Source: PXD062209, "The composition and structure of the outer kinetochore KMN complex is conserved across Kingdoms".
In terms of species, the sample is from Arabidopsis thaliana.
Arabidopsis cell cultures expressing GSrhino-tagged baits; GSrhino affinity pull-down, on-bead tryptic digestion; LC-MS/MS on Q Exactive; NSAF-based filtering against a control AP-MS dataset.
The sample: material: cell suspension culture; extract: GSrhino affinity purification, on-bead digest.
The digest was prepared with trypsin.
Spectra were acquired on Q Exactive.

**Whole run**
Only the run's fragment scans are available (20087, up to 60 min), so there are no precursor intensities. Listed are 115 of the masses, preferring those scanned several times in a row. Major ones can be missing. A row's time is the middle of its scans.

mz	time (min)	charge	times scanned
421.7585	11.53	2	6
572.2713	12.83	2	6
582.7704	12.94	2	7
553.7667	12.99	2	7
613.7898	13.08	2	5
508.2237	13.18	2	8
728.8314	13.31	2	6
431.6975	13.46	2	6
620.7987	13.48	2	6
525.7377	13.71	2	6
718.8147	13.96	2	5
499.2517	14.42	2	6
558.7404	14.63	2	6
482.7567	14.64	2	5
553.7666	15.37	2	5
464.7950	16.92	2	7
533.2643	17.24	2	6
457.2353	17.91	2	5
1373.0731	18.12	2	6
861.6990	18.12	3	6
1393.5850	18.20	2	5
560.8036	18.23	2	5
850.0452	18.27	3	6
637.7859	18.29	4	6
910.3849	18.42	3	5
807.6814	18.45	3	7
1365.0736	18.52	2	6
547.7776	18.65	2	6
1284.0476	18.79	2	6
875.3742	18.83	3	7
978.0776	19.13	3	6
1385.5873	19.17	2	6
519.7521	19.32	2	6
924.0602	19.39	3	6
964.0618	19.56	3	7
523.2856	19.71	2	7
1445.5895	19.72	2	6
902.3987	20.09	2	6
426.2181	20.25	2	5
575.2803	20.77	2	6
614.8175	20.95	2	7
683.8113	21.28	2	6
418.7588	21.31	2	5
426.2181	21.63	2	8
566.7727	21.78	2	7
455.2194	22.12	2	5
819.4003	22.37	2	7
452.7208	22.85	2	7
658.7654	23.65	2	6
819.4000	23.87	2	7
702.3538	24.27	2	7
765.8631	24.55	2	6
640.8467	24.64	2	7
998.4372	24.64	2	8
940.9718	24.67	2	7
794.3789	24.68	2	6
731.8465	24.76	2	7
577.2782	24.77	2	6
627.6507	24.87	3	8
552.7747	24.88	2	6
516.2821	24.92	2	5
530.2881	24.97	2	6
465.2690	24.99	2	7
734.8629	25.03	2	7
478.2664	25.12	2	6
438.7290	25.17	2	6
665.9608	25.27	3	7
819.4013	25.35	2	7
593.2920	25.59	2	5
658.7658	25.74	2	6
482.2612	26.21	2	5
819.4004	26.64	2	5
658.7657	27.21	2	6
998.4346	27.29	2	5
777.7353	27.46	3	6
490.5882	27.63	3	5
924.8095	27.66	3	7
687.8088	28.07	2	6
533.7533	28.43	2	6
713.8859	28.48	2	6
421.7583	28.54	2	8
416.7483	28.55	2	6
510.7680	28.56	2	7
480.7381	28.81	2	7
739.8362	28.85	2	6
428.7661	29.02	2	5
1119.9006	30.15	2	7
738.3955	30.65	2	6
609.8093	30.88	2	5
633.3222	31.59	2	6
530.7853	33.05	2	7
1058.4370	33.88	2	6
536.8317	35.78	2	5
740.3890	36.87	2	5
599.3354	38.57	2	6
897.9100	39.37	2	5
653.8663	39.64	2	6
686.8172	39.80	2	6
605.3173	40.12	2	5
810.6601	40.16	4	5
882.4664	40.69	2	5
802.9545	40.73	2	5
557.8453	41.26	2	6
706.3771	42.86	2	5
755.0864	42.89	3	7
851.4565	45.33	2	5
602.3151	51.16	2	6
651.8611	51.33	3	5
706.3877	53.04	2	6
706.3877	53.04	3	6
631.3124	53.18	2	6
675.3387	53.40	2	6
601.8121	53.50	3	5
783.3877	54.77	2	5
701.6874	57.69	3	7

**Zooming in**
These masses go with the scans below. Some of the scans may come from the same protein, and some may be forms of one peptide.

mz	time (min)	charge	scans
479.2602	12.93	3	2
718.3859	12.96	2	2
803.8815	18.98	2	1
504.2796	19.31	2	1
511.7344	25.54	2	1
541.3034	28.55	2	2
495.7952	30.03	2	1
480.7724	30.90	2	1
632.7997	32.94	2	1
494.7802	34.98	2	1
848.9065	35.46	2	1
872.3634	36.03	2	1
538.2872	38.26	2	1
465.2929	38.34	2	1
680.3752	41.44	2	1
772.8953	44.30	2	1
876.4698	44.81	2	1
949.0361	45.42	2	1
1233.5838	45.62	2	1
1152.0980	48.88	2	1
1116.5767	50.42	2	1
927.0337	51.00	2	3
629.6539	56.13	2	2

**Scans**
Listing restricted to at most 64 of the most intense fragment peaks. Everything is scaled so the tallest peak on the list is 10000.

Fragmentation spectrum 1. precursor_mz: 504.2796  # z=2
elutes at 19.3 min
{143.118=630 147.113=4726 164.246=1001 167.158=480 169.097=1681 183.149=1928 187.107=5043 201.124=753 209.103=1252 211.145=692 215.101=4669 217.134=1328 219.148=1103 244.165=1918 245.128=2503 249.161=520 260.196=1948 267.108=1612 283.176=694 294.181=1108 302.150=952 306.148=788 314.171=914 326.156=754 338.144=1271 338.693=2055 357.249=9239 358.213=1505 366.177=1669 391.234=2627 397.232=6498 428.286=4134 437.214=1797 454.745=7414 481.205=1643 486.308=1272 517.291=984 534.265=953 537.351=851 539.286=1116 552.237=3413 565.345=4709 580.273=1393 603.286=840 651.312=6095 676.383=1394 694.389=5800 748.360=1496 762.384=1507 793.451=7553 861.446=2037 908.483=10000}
Putative peptide: VDVEHAPIK
How sure: 0.99
Source protein: RNA cytidine acetyltransferase 2 (At3g57940, Q9M2Q4)
Fragment assignments: 147.113 y1+, 260.196 y2+, 357.249 y3+, 428.286 y4+, 565.345 y5+, 283.176 y5++, 694.389 y6+, 793.451 y7+, 397.232 y7++, 908.483 y8+, 454.745 y8++, 215.101 b2+, 314.171 b3+, 580.273 b5+, 651.312 b6+, 326.156 b6++, 748.360 b7+, 861.446 b8+, 676.383 y6-H2O+, 338.693 y6-H2O++, 187.107 a2+, 169.097 AP internal, 183.149 PI-CO internal, 209.103 HA internal, 211.145 PI internal, 267.108 EH internal, 338.144 EHA internal, 366.177 VEH internal, 437.214 VEHA internal, 481.205 DVEH internal

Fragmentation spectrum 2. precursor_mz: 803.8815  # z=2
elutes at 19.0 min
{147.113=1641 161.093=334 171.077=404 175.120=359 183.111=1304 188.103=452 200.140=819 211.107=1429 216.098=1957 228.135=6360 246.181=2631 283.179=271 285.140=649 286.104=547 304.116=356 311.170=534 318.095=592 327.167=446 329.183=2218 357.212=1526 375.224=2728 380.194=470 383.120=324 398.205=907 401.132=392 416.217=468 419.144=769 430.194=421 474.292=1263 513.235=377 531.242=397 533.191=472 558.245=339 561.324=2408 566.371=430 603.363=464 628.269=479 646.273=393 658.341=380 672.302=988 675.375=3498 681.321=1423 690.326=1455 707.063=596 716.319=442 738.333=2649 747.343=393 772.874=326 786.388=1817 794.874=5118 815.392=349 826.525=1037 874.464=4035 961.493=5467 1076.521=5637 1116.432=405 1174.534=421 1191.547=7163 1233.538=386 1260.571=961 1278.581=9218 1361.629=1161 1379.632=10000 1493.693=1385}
Putative peptide: INTSDDSAQNSVEVK
How sure: 0.99
Source protein: CCHC-type domain-containing protein (At5g52380, A0A178UL73)
Fragment assignments: 147.113 y1+, 246.181 y2+, 375.224 y3+, 474.292 y4+, 561.324 y5+, 675.375 y6+, 874.464 y8+, 961.493 y9+, 1076.521 y10+, 1191.547 y11+, 1278.581 y12+, 1379.632 y13+, 690.326 y13++, 1493.693 y14+, 747.343 y14++, 228.135 b2+, 329.183 b3+, 416.217 b4+, 531.242 b5+, 646.273 b6+, 357.212 y3-H2O+, 658.341 y6-NH3+, 1174.534 y11-NH3+, 1260.571 y12-H2O+, 1361.629 y13-H2O+, 681.321 y13-H2O++, 738.333 y14-H2O++, 211.107 b2-NH3+, 311.170 b3-H2O+, 398.205 b4-H2O+, 513.235 b5-H2O+, 1116.432 b11-NH3+, 200.140 a2+, 794.874 p-H2O++, 188.103 NT-CO internal, 216.098 NT internal, 286.104 TSD-H2O internal, 304.116 TSD internal, 318.095 SDD internal, 419.144 TSDD internal, 430.194 NSVE internal

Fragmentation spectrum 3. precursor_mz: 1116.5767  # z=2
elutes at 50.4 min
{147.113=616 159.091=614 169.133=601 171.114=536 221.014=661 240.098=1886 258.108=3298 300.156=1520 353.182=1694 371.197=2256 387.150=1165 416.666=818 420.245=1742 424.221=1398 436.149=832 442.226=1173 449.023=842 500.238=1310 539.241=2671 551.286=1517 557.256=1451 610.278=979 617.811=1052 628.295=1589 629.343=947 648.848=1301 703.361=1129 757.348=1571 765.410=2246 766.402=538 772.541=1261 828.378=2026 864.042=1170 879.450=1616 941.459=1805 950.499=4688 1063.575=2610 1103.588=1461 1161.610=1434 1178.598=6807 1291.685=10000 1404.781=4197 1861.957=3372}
Putative peptide: EQIADAEALLDIANTLMSSVK
How sure: 0.99
Source protein: Non-structural maintenance of chromosomes element 4 homolog A (NSE4A, Q9C689)
Fragment assignments: 147.113 y1+, 420.245 y4+, 551.286 y5+, 765.410 y7+, 879.450 y8+, 950.499 y9+, 1063.575 y10+, 1178.598 y11+, 1291.685 y12+, 1404.781 y13+, 1861.957 y18+, 258.108 b2+, 371.197 b3+, 442.226 b4+, 557.256 b5+, 628.295 b6+, 757.348 b7+, 828.378 b8+, 941.459 b9+, 240.098 b2-H2O+, 353.182 b3-H2O+, 424.221 b4-H2O+, 539.241 b5-H2O+, 610.278 b6-H2O+, 300.156 IAD internal, 387.150 ADAE internal

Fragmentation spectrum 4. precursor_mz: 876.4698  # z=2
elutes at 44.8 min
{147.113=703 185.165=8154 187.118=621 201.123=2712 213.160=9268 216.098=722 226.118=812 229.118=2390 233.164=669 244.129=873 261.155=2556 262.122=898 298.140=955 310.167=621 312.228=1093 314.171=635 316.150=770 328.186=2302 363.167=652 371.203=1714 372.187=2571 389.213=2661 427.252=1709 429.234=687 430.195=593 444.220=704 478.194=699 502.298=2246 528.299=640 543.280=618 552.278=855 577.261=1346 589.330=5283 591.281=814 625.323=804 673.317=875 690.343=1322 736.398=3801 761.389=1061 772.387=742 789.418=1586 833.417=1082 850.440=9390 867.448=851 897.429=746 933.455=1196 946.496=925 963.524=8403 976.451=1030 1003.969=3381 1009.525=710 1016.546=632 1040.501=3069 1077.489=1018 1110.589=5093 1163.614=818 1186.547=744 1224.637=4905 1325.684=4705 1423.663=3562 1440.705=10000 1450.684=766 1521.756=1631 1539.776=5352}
Putative peptide: VLVDTNFINFSIQNK
How sure: 0.99
Source protein: At2g46230/T3F17.12 (At2g46230, O82346)
Fragment assignments: 147.113 y1+, 261.155 y2+, 389.213 y3+, 502.298 y4+, 589.330 y5+, 736.398 y6+, 850.440 y7+, 963.524 y8+, 1110.589 y9+, 1224.637 y10+, 1325.684 y11+, 1440.705 y12+, 1539.776 y13+, 213.160 b2+, 312.228 b3+, 427.252 b4+, 528.299 b5+, 789.418 b7+, 1016.546 b9+, 1163.614 b10+, 244.129 y2-NH3+, 371.203 y3-H2O+, 372.187 y3-NH3+, 833.417 y7-NH3+, 946.496 y8-NH3+, 1521.756 y13-H2O+, 761.389 y13-H2O++, 625.323 b6-NH3+, 772.387 b7-NH3+, 185.165 a2+, 201.123 SI internal, 216.098 TN internal, 298.140 VDT-H2O internal, 316.150 VDT internal, 328.186 LVD internal, 363.167 TNF internal, 429.234 LVDT internal, 430.195 VDTN internal, 478.194 DTNF internal

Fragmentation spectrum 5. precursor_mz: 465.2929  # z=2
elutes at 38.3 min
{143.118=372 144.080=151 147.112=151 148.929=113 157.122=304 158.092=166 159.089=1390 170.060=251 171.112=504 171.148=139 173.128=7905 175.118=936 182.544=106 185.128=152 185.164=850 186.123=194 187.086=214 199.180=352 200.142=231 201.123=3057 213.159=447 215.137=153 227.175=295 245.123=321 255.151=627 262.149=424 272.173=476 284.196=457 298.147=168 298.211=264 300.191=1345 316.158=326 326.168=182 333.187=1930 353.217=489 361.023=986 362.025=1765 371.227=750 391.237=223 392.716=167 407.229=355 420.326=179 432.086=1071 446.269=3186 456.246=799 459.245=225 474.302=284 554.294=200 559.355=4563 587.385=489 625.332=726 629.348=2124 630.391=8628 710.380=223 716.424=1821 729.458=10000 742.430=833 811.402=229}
Putative peptide: SIVALIASR
How sure: 0.99
Source protein: RNA cytidine acetyltransferase 2 (At3g57940, Q9M2Q4) (or a close relative)
Fragment assignments: 175.118 y1+, 262.149 y2+, 333.187 y3+, 446.269 y4+, 559.355 y5+, 630.391 y6+, 729.458 y7+, 201.123 b2+, 300.191 b3+, 371.227 b4+, 158.092 y1-NH3+, 245.123 y2-NH3+, 316.158 y3-NH3+, 353.217 b4-H2O+, 173.128 a2+, 143.118 VA-CO internal, 171.112 VA internal, 185.128 AL internal, 185.164 IV-CO internal, 199.180 LI-CO internal, 213.159 IV internal, 227.175 LI internal, 284.196 IVA internal, 298.211 ALI internal

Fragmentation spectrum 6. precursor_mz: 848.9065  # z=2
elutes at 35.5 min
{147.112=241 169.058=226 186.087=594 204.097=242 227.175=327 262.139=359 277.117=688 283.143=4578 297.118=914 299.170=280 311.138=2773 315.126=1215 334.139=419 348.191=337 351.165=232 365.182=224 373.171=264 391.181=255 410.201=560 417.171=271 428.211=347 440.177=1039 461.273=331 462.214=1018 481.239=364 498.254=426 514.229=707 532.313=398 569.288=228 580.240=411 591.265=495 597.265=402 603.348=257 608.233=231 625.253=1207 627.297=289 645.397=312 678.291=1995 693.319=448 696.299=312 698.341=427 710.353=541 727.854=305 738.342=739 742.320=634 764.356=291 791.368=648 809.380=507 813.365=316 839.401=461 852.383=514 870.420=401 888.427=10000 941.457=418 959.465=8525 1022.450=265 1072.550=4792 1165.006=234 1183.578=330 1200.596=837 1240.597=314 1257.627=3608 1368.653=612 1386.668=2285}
Putative peptide: YFEGQIAPISEAEDK
How sure: 0.99
Source protein: RNA cytidine acetyltransferase 2 (At3g57940, Q9M2Q4)
Fragment assignments: 147.112 y1+, 262.139 y2+, 391.181 y3+, 462.214 y4+, 591.265 y5+, 678.291 y6+, 791.368 y7+, 888.427 y8+, 959.465 y9+, 1072.550 y10+, 1200.596 y11+, 1257.627 y12+, 1386.668 y13+, 311.138 b2+, 440.177 b3+, 625.253 b5+, 738.342 b6+, 809.380 b7+, 373.171 y3-H2O+, 870.420 y8-H2O+, 941.457 y9-H2O+, 1183.578 y11-NH3+, 1240.597 y12-NH3+, 1368.653 y13-H2O+, 608.233 b5-NH3+, 283.143 a2+, 597.265 a5+, 186.087 GQ internal, 277.117 FE internal, 297.118 EGQ-H2O internal, 299.170 GQI internal, 315.126 EGQ internal, 334.139 FEG internal, 428.211 EGQI internal, 498.254 PISEA internal, 627.297 PISEAE internal

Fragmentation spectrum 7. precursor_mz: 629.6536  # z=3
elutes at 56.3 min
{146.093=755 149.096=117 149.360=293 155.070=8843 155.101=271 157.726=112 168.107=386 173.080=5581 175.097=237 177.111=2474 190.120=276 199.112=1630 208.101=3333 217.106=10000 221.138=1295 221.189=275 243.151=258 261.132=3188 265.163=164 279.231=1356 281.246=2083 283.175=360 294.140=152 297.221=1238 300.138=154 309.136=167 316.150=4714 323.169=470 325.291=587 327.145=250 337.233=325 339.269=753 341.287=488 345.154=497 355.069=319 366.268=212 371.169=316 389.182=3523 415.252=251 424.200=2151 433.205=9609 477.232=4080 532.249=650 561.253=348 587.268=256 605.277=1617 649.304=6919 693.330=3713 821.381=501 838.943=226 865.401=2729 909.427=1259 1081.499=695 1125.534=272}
Putative peptide: no peptide assigned

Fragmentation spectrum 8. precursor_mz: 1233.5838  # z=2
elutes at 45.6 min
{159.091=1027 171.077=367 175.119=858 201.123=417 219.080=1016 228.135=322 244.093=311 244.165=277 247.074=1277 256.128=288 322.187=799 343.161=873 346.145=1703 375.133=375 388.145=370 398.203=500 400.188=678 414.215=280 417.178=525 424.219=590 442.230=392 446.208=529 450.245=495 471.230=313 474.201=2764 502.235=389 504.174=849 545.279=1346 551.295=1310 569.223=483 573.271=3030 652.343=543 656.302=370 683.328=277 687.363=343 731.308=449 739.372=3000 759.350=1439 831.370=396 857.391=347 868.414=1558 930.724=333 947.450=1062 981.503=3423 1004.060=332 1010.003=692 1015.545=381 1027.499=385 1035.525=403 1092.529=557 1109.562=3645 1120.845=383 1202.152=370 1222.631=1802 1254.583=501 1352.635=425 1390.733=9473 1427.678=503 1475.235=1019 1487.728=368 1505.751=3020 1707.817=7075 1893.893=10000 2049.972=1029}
Putative peptide: DMVAGVWSDDPALQLESTTQFR
How sure: 0.99
Source protein: Importin subunit alpha-1 (IMPA1, Q96321)
Fragment assignments: 175.119 y1+, 322.187 y2+, 450.245 y3+, 551.295 y4+, 652.343 y5+, 739.372 y6+, 868.414 y7+, 981.503 y8+, 1109.562 y9+, 1222.631 y10+, 1390.733 y12+, 1505.751 y13+, 1707.817 y15+, 1893.893 y16+, 947.450 y16++, 2049.972 y18+, 247.074 b2+, 346.145 b3+, 417.178 b4+, 474.201 b5+, 573.271 b6+, 759.350 b7+, 1092.529 y9-NH3+, 687.363 y12-NH3++, 1487.728 y13-H2O+, 219.080 a2+, 446.208 a5+, 545.279 a6+, 228.135 VAG internal, 414.215 AGVW internal, 504.174 WSDD internal, 159.091 imm. W

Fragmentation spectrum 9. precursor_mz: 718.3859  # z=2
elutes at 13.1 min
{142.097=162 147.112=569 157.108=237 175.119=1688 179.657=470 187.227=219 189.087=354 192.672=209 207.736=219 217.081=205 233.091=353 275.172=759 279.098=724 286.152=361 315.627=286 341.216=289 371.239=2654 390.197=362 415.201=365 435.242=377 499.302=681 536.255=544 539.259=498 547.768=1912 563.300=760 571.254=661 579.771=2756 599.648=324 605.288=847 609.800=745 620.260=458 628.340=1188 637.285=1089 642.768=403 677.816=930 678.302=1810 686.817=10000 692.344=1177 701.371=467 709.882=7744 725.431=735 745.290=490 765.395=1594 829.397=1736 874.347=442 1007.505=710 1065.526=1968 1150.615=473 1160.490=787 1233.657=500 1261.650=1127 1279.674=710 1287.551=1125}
Putative peptide: REAPAGEKPEPVR
How sure: 0.90
Source protein: Small ribosomal subunit protein uS19x (RPS15D, Q9FY64)
Fragment assignments: 175.119 y1+, 371.239 y3+, 725.431 y6+, 1150.615 y11+, 1279.674 y12+, 286.152 b2+, 1065.526 b10+, 1261.650 b12+, 157.108 y1-H2O+, 1233.657 a12+, 709.882 p-NH3++

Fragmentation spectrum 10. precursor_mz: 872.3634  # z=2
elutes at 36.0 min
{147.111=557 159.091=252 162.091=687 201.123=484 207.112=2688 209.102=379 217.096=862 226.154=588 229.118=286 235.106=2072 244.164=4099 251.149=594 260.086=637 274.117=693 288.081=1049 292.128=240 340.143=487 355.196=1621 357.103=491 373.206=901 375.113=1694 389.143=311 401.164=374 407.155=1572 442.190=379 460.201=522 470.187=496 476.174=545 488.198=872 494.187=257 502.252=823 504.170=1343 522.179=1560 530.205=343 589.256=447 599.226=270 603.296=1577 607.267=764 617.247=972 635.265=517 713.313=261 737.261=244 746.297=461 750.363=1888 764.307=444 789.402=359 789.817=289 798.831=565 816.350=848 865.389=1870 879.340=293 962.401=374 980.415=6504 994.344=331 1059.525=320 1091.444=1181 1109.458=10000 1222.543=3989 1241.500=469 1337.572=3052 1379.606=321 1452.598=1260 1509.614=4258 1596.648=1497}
Putative peptide: FSGDDLEDDFTEEPK
How sure: 0.99
Source protein: CCHC-type domain-containing protein (At5g52380, A0A178UL73)
Fragment assignments: 147.111 y1+, 244.164 y2+, 373.206 y3+, 502.252 y4+, 603.296 y5+, 750.363 y6+, 865.389 y7+, 980.415 y8+, 1109.458 y9+, 1222.543 y10+, 1337.572 y11+, 1452.598 y12+, 1509.614 y13+, 1596.648 y14+, 798.831 y14++, 235.106 b2+, 292.128 b3+, 407.155 b4+, 522.179 b5+, 635.265 b6+, 764.307 b7+, 879.340 b8+, 226.154 y2-H2O+, 355.196 y3-H2O+, 962.401 y8-H2O+, 1091.444 y9-H2O+, 789.817 y14-H2O++, 217.096 b2-H2O+, 274.117 b3-H2O+, 389.143 b4-H2O+, 504.170 b5-H2O+, 746.297 b7-H2O+, 207.112 a2+, 494.187 a5+, 607.267 a6+, 201.123 DL-CO internal, 229.118 DL internal, 260.086 SGD internal, 288.081 GDD internal, 375.113 SGDD internal, 401.164 GDDL internal

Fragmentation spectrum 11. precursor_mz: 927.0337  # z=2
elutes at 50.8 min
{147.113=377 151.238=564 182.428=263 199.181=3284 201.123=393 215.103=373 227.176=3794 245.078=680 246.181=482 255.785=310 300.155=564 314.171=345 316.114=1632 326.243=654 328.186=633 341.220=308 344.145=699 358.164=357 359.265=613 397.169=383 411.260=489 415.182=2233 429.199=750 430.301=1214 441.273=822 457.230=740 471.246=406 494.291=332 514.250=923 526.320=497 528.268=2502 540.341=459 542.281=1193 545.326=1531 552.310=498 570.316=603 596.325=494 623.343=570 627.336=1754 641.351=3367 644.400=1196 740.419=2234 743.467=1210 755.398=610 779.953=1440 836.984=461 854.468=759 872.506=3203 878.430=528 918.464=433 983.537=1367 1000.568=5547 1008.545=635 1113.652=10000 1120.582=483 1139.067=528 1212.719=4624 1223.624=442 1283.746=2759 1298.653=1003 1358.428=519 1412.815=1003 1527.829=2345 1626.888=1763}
Putative peptide: LLVDEAVLQEVVDALVK
How sure: 0.99
Source protein: Small ribosomal subunit protein mS79 (rPPR3b) (At3g13160, Q9LK57)
Fragment assignments: 147.113 y1+, 246.181 y2+, 359.265 y3+, 430.301 y4+, 545.326 y5+, 644.400 y6+, 743.467 y7+, 872.506 y8+, 1000.568 y9+, 1113.652 y10+, 1212.719 y11+, 1283.746 y12+, 1412.815 y13+, 1527.829 y14+, 1626.888 y15+, 227.176 b2+, 326.243 b3+, 441.273 b4+, 570.316 b5+, 641.351 b6+, 740.419 b7+, 983.537 y9-NH3+, 552.310 b5-H2O+, 623.343 b6-H2O+, 199.181 a2+, 215.103 VD internal, 245.078 DE internal, 300.155 EAV internal, 314.171 VVD internal, 316.114 DEA internal, 328.186 LVD internal, 341.220 VLQ internal, 344.145 VDE internal, 415.182 VDEA internal, 457.230 LVDE internal

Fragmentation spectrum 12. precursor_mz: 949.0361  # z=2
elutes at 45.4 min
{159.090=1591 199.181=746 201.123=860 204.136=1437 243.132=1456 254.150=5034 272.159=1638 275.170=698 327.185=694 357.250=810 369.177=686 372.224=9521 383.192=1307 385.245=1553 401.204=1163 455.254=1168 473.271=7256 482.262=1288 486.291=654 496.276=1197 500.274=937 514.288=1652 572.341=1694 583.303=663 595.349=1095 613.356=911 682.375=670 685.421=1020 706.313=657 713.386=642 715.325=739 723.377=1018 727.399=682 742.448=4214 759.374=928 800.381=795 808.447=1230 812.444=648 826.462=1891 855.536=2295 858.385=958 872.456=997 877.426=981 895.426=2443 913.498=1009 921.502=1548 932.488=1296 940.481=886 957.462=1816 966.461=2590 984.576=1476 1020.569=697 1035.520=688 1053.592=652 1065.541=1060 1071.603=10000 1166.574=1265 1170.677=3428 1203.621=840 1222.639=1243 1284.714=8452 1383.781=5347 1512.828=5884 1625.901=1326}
Putative peptide: GTIIEVNVSELGLVTPAGK
How sure: 0.99
Source protein: Ribosome biogenesis protein NSA2 homolog (At5g06360, A0A178URX6)
Fragment assignments: 204.136 y2+, 275.170 y3+, 372.224 y4+, 473.271 y5+, 572.341 y6+, 685.421 y7+, 742.448 y8+, 855.536 y9+, 984.576 y10+, 1071.603 y11+, 1170.677 y12+, 1284.714 y13+, 1383.781 y14+, 1512.828 y15+, 1625.901 y16+, 272.159 b3+, 385.245 b4+, 514.288 b5+, 613.356 b6+, 727.399 b7+, 826.462 b8+, 913.498 b9+, 1053.592 y11-H2O+, 254.150 b3-H2O+, 496.276 b5-H2O+, 595.349 b6-H2O+, 808.447 b8-H2O+, 357.250 a4+, 486.291 a5+, 201.123 VT internal, 243.132 IE internal

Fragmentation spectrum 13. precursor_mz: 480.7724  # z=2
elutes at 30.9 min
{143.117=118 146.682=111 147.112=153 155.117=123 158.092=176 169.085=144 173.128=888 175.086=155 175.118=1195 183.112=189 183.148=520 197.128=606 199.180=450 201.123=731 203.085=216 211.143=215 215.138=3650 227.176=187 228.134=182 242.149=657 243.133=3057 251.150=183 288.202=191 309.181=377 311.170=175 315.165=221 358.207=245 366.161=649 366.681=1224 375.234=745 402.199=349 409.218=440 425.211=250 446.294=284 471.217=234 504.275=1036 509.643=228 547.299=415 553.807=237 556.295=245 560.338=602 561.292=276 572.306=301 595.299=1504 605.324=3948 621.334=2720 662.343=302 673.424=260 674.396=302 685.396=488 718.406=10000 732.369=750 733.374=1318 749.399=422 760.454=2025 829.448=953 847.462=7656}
Putative peptide: IELTESIR
How sure: 0.99
Source protein: RNA cytidine acetyltransferase 2 (At3g57940, Q9M2Q4)
Fragment assignments: 175.118 y1+, 288.202 y2+, 375.234 y3+, 504.275 y4+, 605.324 y5+, 718.406 y6+, 243.133 b2+, 158.092 y1-NH3+, 358.207 y3-NH3+, 215.138 a2+
Likely interfering peptide: ISSINSIVK (2+, m/z 480.79): 147.112 y1+, 201.123 b2+, 446.294 y4+, 560.338 y5+, 673.424 y6+, 760.454 y7+

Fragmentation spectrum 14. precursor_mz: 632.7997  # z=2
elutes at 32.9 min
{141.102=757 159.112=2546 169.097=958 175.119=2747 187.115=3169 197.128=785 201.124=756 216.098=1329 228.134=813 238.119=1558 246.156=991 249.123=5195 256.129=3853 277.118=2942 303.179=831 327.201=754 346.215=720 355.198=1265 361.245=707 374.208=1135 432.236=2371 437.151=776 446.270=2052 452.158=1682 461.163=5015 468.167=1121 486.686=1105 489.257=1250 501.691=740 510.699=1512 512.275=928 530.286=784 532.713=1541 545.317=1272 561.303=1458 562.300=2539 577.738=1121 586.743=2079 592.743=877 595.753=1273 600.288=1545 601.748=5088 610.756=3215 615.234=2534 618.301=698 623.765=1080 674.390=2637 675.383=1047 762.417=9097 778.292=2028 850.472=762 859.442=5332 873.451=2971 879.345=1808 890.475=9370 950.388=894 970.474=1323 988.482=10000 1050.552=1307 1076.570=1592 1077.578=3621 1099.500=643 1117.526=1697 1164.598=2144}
Putative peptide: FEEGEQIWAR
How sure: 0.99
Source protein: Small ribosomal subunit protein mS79 (rPPR3b) (At3g13160, Q9LK57)
Fragment assignments: 175.119 y1+, 246.156 y2+, 432.236 y3+, 545.317 y4+, 859.442 y7+, 988.482 y8+, 1117.526 y9+, 277.118 b2+, 970.474 y8-H2O+, 249.123 a2+

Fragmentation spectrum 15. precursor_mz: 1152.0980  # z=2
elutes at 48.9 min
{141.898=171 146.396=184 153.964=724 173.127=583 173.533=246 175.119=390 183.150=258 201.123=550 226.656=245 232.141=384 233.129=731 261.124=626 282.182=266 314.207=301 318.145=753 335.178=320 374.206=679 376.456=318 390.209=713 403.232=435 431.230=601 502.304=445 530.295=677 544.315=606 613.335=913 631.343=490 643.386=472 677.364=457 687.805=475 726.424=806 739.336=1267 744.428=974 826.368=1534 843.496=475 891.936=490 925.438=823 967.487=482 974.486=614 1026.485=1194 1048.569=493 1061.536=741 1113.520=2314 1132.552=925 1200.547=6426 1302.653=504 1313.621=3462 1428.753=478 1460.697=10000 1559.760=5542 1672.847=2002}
Putative peptide: SLLGPYLVFLSSTVSGYEGTGR
How sure: 0.99
Source protein: RNA cytidine acetyltransferase 2 (At3g57940, Q9M2Q4) (or a close relative)
Fragment assignments: 175.119 y1+, 232.141 y2+, 390.209 y4+, 739.336 y7+, 826.368 y8+, 925.438 y9+, 1026.485 y10+, 1113.520 y11+, 1200.547 y12+, 1313.621 y13+, 1460.697 y14+, 1559.760 y15+, 1672.847 y16+, 201.123 b2+, 314.207 b3+, 631.343 b6+, 744.428 b7+, 843.496 b8+, 613.335 b6-H2O+, 726.424 b7-H2O+, 173.127 a2+, 233.129 PY-CO internal, 261.124 PY internal, 318.145 GPY internal, 374.206 PYL internal, 431.230 LGPY internal

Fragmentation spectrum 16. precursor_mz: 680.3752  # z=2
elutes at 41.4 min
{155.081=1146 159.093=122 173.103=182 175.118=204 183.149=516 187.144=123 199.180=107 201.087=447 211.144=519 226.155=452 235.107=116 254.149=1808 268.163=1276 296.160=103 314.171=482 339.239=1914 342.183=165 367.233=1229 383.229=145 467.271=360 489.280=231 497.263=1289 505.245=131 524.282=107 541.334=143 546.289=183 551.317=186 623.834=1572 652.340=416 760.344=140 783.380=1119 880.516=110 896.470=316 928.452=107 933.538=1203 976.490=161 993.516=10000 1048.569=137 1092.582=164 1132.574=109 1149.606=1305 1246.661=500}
Putative peptide: IPGVPIMYVTNR
How sure: 0.99
Source protein: At2g46230/T3F17.12 (At2g46230, O82346)
Fragment assignments: 175.118 y1+, 489.280 y4+, 652.340 y5+, 783.380 y6+, 896.470 y7+, 993.516 y8+, 497.263 y8++, 1092.582 y9+, 1149.606 y10+, 1246.661 y11+, 623.834 y11++, 211.144 b2+, 268.163 b3+, 367.233 b4+, 976.490 y8-NH3+, 1132.574 y10-NH3+, 183.149 a2+, 339.239 a4+, 155.081 PG internal, 254.149 PGV internal, 342.183 PIM internal, 505.245 PIMY internal

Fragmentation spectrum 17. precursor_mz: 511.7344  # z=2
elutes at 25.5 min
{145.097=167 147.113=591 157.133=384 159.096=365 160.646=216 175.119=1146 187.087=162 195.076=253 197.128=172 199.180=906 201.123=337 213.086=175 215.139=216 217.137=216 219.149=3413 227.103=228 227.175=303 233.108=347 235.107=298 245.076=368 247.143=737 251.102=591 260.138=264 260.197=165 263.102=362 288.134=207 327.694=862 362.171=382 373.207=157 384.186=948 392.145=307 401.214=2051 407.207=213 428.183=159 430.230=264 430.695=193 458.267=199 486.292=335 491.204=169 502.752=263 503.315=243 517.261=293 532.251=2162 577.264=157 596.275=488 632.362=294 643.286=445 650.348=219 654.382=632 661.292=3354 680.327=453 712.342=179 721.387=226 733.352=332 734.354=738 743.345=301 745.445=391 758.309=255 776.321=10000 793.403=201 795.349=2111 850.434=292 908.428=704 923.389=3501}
Putative peptide: VFDEMPER
How sure: 0.99
Source protein: Small ribosomal subunit protein mS79 (rPPR3b) (At3g13160, Q9LK57) (or a close relative)
Fragment assignments: 175.119 y1+, 401.214 y3+, 532.251 y4+, 661.292 y5+, 776.321 y6+, 923.389 y7+, 247.143 b2+, 362.171 b3+, 491.204 b4+, 384.186 y3-NH3+, 643.286 y5-H2O+, 758.309 y6-H2O+, 219.149 a2+, 227.103 PE internal, 235.107 FD-CO internal, 245.076 DE internal, 263.102 FD internal, 392.145 FDE internal
Likely interfering peptide: LLDYSGPEK (2+, m/z 511.26): 147.113 y1+, 227.175 b2+, 373.207 y3+, 430.230 y4+, 517.261 y5+, 680.327 y6+, 795.349 y7+, 908.428 y8+

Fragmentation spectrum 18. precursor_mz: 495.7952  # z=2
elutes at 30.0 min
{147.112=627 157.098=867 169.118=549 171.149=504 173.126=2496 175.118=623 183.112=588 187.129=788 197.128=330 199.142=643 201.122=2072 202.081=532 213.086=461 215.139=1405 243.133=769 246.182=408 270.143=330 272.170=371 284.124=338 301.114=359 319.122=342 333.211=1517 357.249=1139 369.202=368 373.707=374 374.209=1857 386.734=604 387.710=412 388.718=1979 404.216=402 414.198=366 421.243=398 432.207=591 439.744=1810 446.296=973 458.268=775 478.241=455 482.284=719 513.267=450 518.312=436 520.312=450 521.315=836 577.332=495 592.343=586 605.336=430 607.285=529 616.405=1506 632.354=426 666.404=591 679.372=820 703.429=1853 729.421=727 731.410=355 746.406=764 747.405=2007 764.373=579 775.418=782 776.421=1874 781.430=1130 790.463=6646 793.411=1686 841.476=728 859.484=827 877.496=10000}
Putative peptide: ISSSGIISVK
How sure: 0.99
Source protein: RNA cytidine acetyltransferase 2 (At3g57940, Q9M2Q4)
Fragment assignments: 147.112 y1+, 246.182 y2+, 333.211 y3+, 446.296 y4+, 616.405 y6+, 703.429 y7+, 790.463 y8+, 877.496 y9+, 201.122 b2+, 432.207 b5+, 386.734 y8-H2O++, 859.484 y9-H2O+, 183.112 b2-H2O+, 270.143 b3-H2O+, 414.198 b5-H2O+, 173.126 a2+, 319.122 SSSG internal

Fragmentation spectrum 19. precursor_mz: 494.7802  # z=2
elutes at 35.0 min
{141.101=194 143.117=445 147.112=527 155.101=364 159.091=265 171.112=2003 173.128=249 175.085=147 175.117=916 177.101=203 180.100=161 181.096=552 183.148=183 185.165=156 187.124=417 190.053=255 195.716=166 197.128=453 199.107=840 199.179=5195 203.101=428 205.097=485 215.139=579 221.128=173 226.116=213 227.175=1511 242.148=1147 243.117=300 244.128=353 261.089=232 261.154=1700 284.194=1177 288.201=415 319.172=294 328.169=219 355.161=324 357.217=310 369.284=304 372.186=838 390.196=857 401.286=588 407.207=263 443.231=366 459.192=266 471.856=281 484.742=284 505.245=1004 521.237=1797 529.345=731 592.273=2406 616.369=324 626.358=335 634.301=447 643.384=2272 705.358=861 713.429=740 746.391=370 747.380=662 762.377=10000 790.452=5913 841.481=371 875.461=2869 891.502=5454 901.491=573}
Putative peptide: LLGLAMENK
How sure: 0.99
Source protein: Small ribosomal subunit protein mS79 (rPPR3b) (At3g13160, Q9LK57)
Fragment assignments: 147.112 y1+, 261.154 y2+, 390.196 y3+, 521.237 y4+, 592.273 y5+, 705.358 y6+, 762.377 y7+, 875.461 y8+, 227.175 b2+, 284.194 b3+, 244.128 y2-NH3+, 372.186 y3-H2O+, 199.179 a2+, 143.117 LG-CO internal, 171.112 LG internal, 242.148 GLA internal, 261.089 ME internal

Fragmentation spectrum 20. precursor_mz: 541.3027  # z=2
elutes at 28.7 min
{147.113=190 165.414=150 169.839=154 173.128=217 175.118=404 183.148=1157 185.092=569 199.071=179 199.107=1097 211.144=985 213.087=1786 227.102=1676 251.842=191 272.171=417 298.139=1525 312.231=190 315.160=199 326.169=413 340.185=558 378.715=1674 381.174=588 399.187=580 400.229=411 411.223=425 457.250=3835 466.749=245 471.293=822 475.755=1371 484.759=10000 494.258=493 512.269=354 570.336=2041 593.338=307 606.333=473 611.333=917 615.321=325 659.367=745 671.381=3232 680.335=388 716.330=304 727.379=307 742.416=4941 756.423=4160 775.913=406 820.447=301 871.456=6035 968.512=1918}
Putative peptide: LPEATLGGAPR
How sure: 0.75
Alternative assignments: LPEATIGGAPR [0.25]
Source protein: At2g46230/T3F17.12 (At2g46230, O82346)
Fragment assignments (best match): 175.118 y1+, 272.171 y2+, 400.229 y4+, 457.250 y5+, 570.336 y6+, 671.381 y7+, 742.416 y8+, 871.456 y9+, 968.512 y10+, 484.759 y10++, 211.144 b2+, 340.185 b3+, 411.223 b4+, 512.269 b5+, 475.755 y10-H2O++, 494.258 b5-H2O+, 183.148 a2+, 199.107 PE-CO internal, 227.102 PE internal, 298.139 PEA internal, 399.187 PEAT internal

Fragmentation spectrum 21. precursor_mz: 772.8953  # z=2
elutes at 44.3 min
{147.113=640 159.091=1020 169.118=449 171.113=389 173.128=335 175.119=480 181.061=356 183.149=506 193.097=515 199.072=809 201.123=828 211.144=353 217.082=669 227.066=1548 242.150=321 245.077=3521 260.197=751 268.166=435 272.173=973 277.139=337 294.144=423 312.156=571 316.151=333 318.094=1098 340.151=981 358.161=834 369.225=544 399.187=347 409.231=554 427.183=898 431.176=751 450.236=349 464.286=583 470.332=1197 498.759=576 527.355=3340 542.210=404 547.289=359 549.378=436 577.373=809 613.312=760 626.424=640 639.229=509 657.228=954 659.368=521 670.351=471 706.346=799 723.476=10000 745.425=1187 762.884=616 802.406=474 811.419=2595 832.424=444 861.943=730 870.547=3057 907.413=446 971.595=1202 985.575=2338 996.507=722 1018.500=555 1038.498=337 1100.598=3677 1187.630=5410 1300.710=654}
Putative peptide: EDLSDDFPVGPLIK
How sure: 0.99
Source protein: RNA cytidine acetyltransferase 2 (At3g57940, Q9M2Q4)
Fragment assignments: 147.113 y1+, 260.197 y2+, 470.332 y4+, 527.355 y5+, 626.424 y6+, 723.476 y7+, 870.547 y8+, 985.575 y9+, 1100.598 y10+, 1187.630 y11+, 1300.710 y12+, 245.077 b2+, 358.161 b3+, 227.066 b2-H2O+, 340.151 b3-H2O+, 427.183 b4-H2O+, 542.210 b5-H2O+, 217.082 a2+, 173.128 LS-CO internal, 183.149 PL-CO internal, 201.123 LS internal, 211.144 PL internal, 268.166 GPL internal, 316.151 DLS internal, 318.094 SDD internal, 431.176 DLSD internal, 464.286 PVGPL internal, 577.373 PVGPLI internal

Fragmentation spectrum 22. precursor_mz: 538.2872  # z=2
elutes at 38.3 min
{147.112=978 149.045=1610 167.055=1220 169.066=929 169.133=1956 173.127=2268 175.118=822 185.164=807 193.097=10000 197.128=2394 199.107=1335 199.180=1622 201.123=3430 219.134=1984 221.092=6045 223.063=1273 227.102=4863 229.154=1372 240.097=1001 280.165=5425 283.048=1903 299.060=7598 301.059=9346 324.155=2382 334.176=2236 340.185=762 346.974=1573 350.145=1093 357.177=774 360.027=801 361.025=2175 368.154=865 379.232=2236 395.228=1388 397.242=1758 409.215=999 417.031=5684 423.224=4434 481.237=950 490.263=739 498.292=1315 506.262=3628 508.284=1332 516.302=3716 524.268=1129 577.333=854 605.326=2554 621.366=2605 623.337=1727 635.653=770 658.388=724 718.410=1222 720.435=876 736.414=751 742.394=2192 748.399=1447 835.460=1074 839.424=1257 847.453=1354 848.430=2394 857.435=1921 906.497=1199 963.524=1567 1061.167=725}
Putative peptide: unknown

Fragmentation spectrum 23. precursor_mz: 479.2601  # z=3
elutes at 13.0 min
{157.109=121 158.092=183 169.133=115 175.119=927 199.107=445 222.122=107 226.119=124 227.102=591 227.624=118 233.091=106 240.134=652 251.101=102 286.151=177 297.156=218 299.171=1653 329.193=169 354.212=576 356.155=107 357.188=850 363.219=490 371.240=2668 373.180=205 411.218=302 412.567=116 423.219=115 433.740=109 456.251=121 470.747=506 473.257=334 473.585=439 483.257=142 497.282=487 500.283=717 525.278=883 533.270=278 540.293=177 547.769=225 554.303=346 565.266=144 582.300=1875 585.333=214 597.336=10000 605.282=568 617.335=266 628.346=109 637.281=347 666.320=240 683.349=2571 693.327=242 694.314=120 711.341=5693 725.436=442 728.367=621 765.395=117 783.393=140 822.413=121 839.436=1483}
The same neutral mass as scan 9, at another charge and at about the same time. Shared peaks include scan 9's b2+, y1+, y3+ and y6+.
Putative peptide: REAPAGEKPEPVR
How sure: 0.99
Source protein: Small ribosomal subunit protein uS19x (RPS15D, Q9FY64)
Fragment assignments: 175.119 y1+, 371.240 y3+, 500.283 y4+, 597.336 y5+, 299.171 y5++, 725.436 y6+, 363.219 y6++, 456.251 y8++, 540.293 y10++, 286.151 b2+, 357.188 b3+, 227.624 b4++, 525.278 b5+, 582.300 b6+, 711.341 b7+, 839.436 b8+, 533.270 b10++, 157.109 y1-H2O+, 158.092 y1-NH3+, 354.212 y3-NH3+, 483.257 y4-NH3+, 693.327 b7-H2O+, 694.314 b7-NH3+, 822.413 b8-NH3+, 411.218 b8-H2O++, 329.193 a3+, 497.282 a5+, 554.303 a6+, 683.349 a7+, 473.257 p-H2O+++, 473.585 p-NH3+++, 199.107 PE-CO internal, 226.119 PAG internal, 227.102 PE internal, 240.134 APA internal, 297.156 APAG internal

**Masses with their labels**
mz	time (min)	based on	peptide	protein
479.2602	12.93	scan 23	REAPAGEKPEPVR	RPS15D
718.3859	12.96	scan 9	REAPAGEKPEPVR	RPS15D
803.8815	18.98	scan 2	INTSDDSAQNSVEVK	CCHC-type domain-containing protein (A0A178UL73)
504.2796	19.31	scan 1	VDVEHAPIK	At3g57940
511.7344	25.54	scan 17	VFDEMPER	At3g13160 (or a close relative)
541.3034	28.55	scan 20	LPEATLGGAPR (I or L uncertain)	At2g46230/T3F17.12 (O82346)
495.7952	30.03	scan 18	ISSSGIISVK	At3g57940
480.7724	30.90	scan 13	IELTESIR	At3g57940
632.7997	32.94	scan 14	FEEGEQIWAR	At3g13160
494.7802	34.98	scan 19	LLGLAMENK	At3g13160
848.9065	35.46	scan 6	YFEGQIAPISEAEDK	At3g57940
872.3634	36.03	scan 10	FSGDDLEDDFTEEPK	CCHC-type domain-containing protein (A0A178UL73)
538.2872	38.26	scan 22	unlabelled	-
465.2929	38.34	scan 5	SIVALIASR	At3g57940 (or a close relative)
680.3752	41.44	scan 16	IPGVPIMYVTNR	At2g46230/T3F17.12 (O82346)
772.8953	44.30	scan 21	EDLSDDFPVGPLIK	At3g57940
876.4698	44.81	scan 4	VLVDTNFINFSIQNK	At2g46230/T3F17.12 (O82346)
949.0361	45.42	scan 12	GTIIEVNVSELGLVTPAGK	Ribosome biogenesis protein NSA2 homolog (A0A178URX6)
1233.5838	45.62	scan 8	DMVAGVWSDDPALQLESTTQFR	IMPA1
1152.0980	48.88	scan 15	SLLGPYLVFLSSTVSGYEGTGR	At3g57940 (or a close relative)
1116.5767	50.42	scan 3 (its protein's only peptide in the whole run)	EQIADAEALLDIANTLMSSVK	NSE4A (rests on one peptide)
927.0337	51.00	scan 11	LLVDEAVLQEVVDALVK	At3g13160
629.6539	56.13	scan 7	unlabelled	-

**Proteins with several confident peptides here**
- Scans 1, 5, 6, 13, 15, 18 and 21: 7 peptides of RNA cytidine acetyltransferase 2 (At3g57940, Q9M2Q4). These scans cover residues 239-252, 277-285, 399-420, 451-458, 639-662 and 979-988 of its 1028 residues. 2 of the peptides could also come from a close relative.
- Scans 2 and 10: 2 peptides of CCHC-type domain-containing protein (At5g52380, A0A178UL73). These scans cover residues 222-236 and 241-255 of its 268 residues.
- Scans 4, 16 and 20: 3 peptides of At2g46230/T3F17.12 (At2g46230, O82346). These scans cover residues 65-79, 167-178 and 185-195 of its 196 residues.
- Scans 11, 14, 17 and 19: 4 peptides of Small ribosomal subunit protein mS79 (rPPR3b) (At3g13160, Q9LK57). These scans cover residues 128-135, 228-237, 254-262 and 348-364 of its 394 residues. 1 of the peptides could also come from a close relative.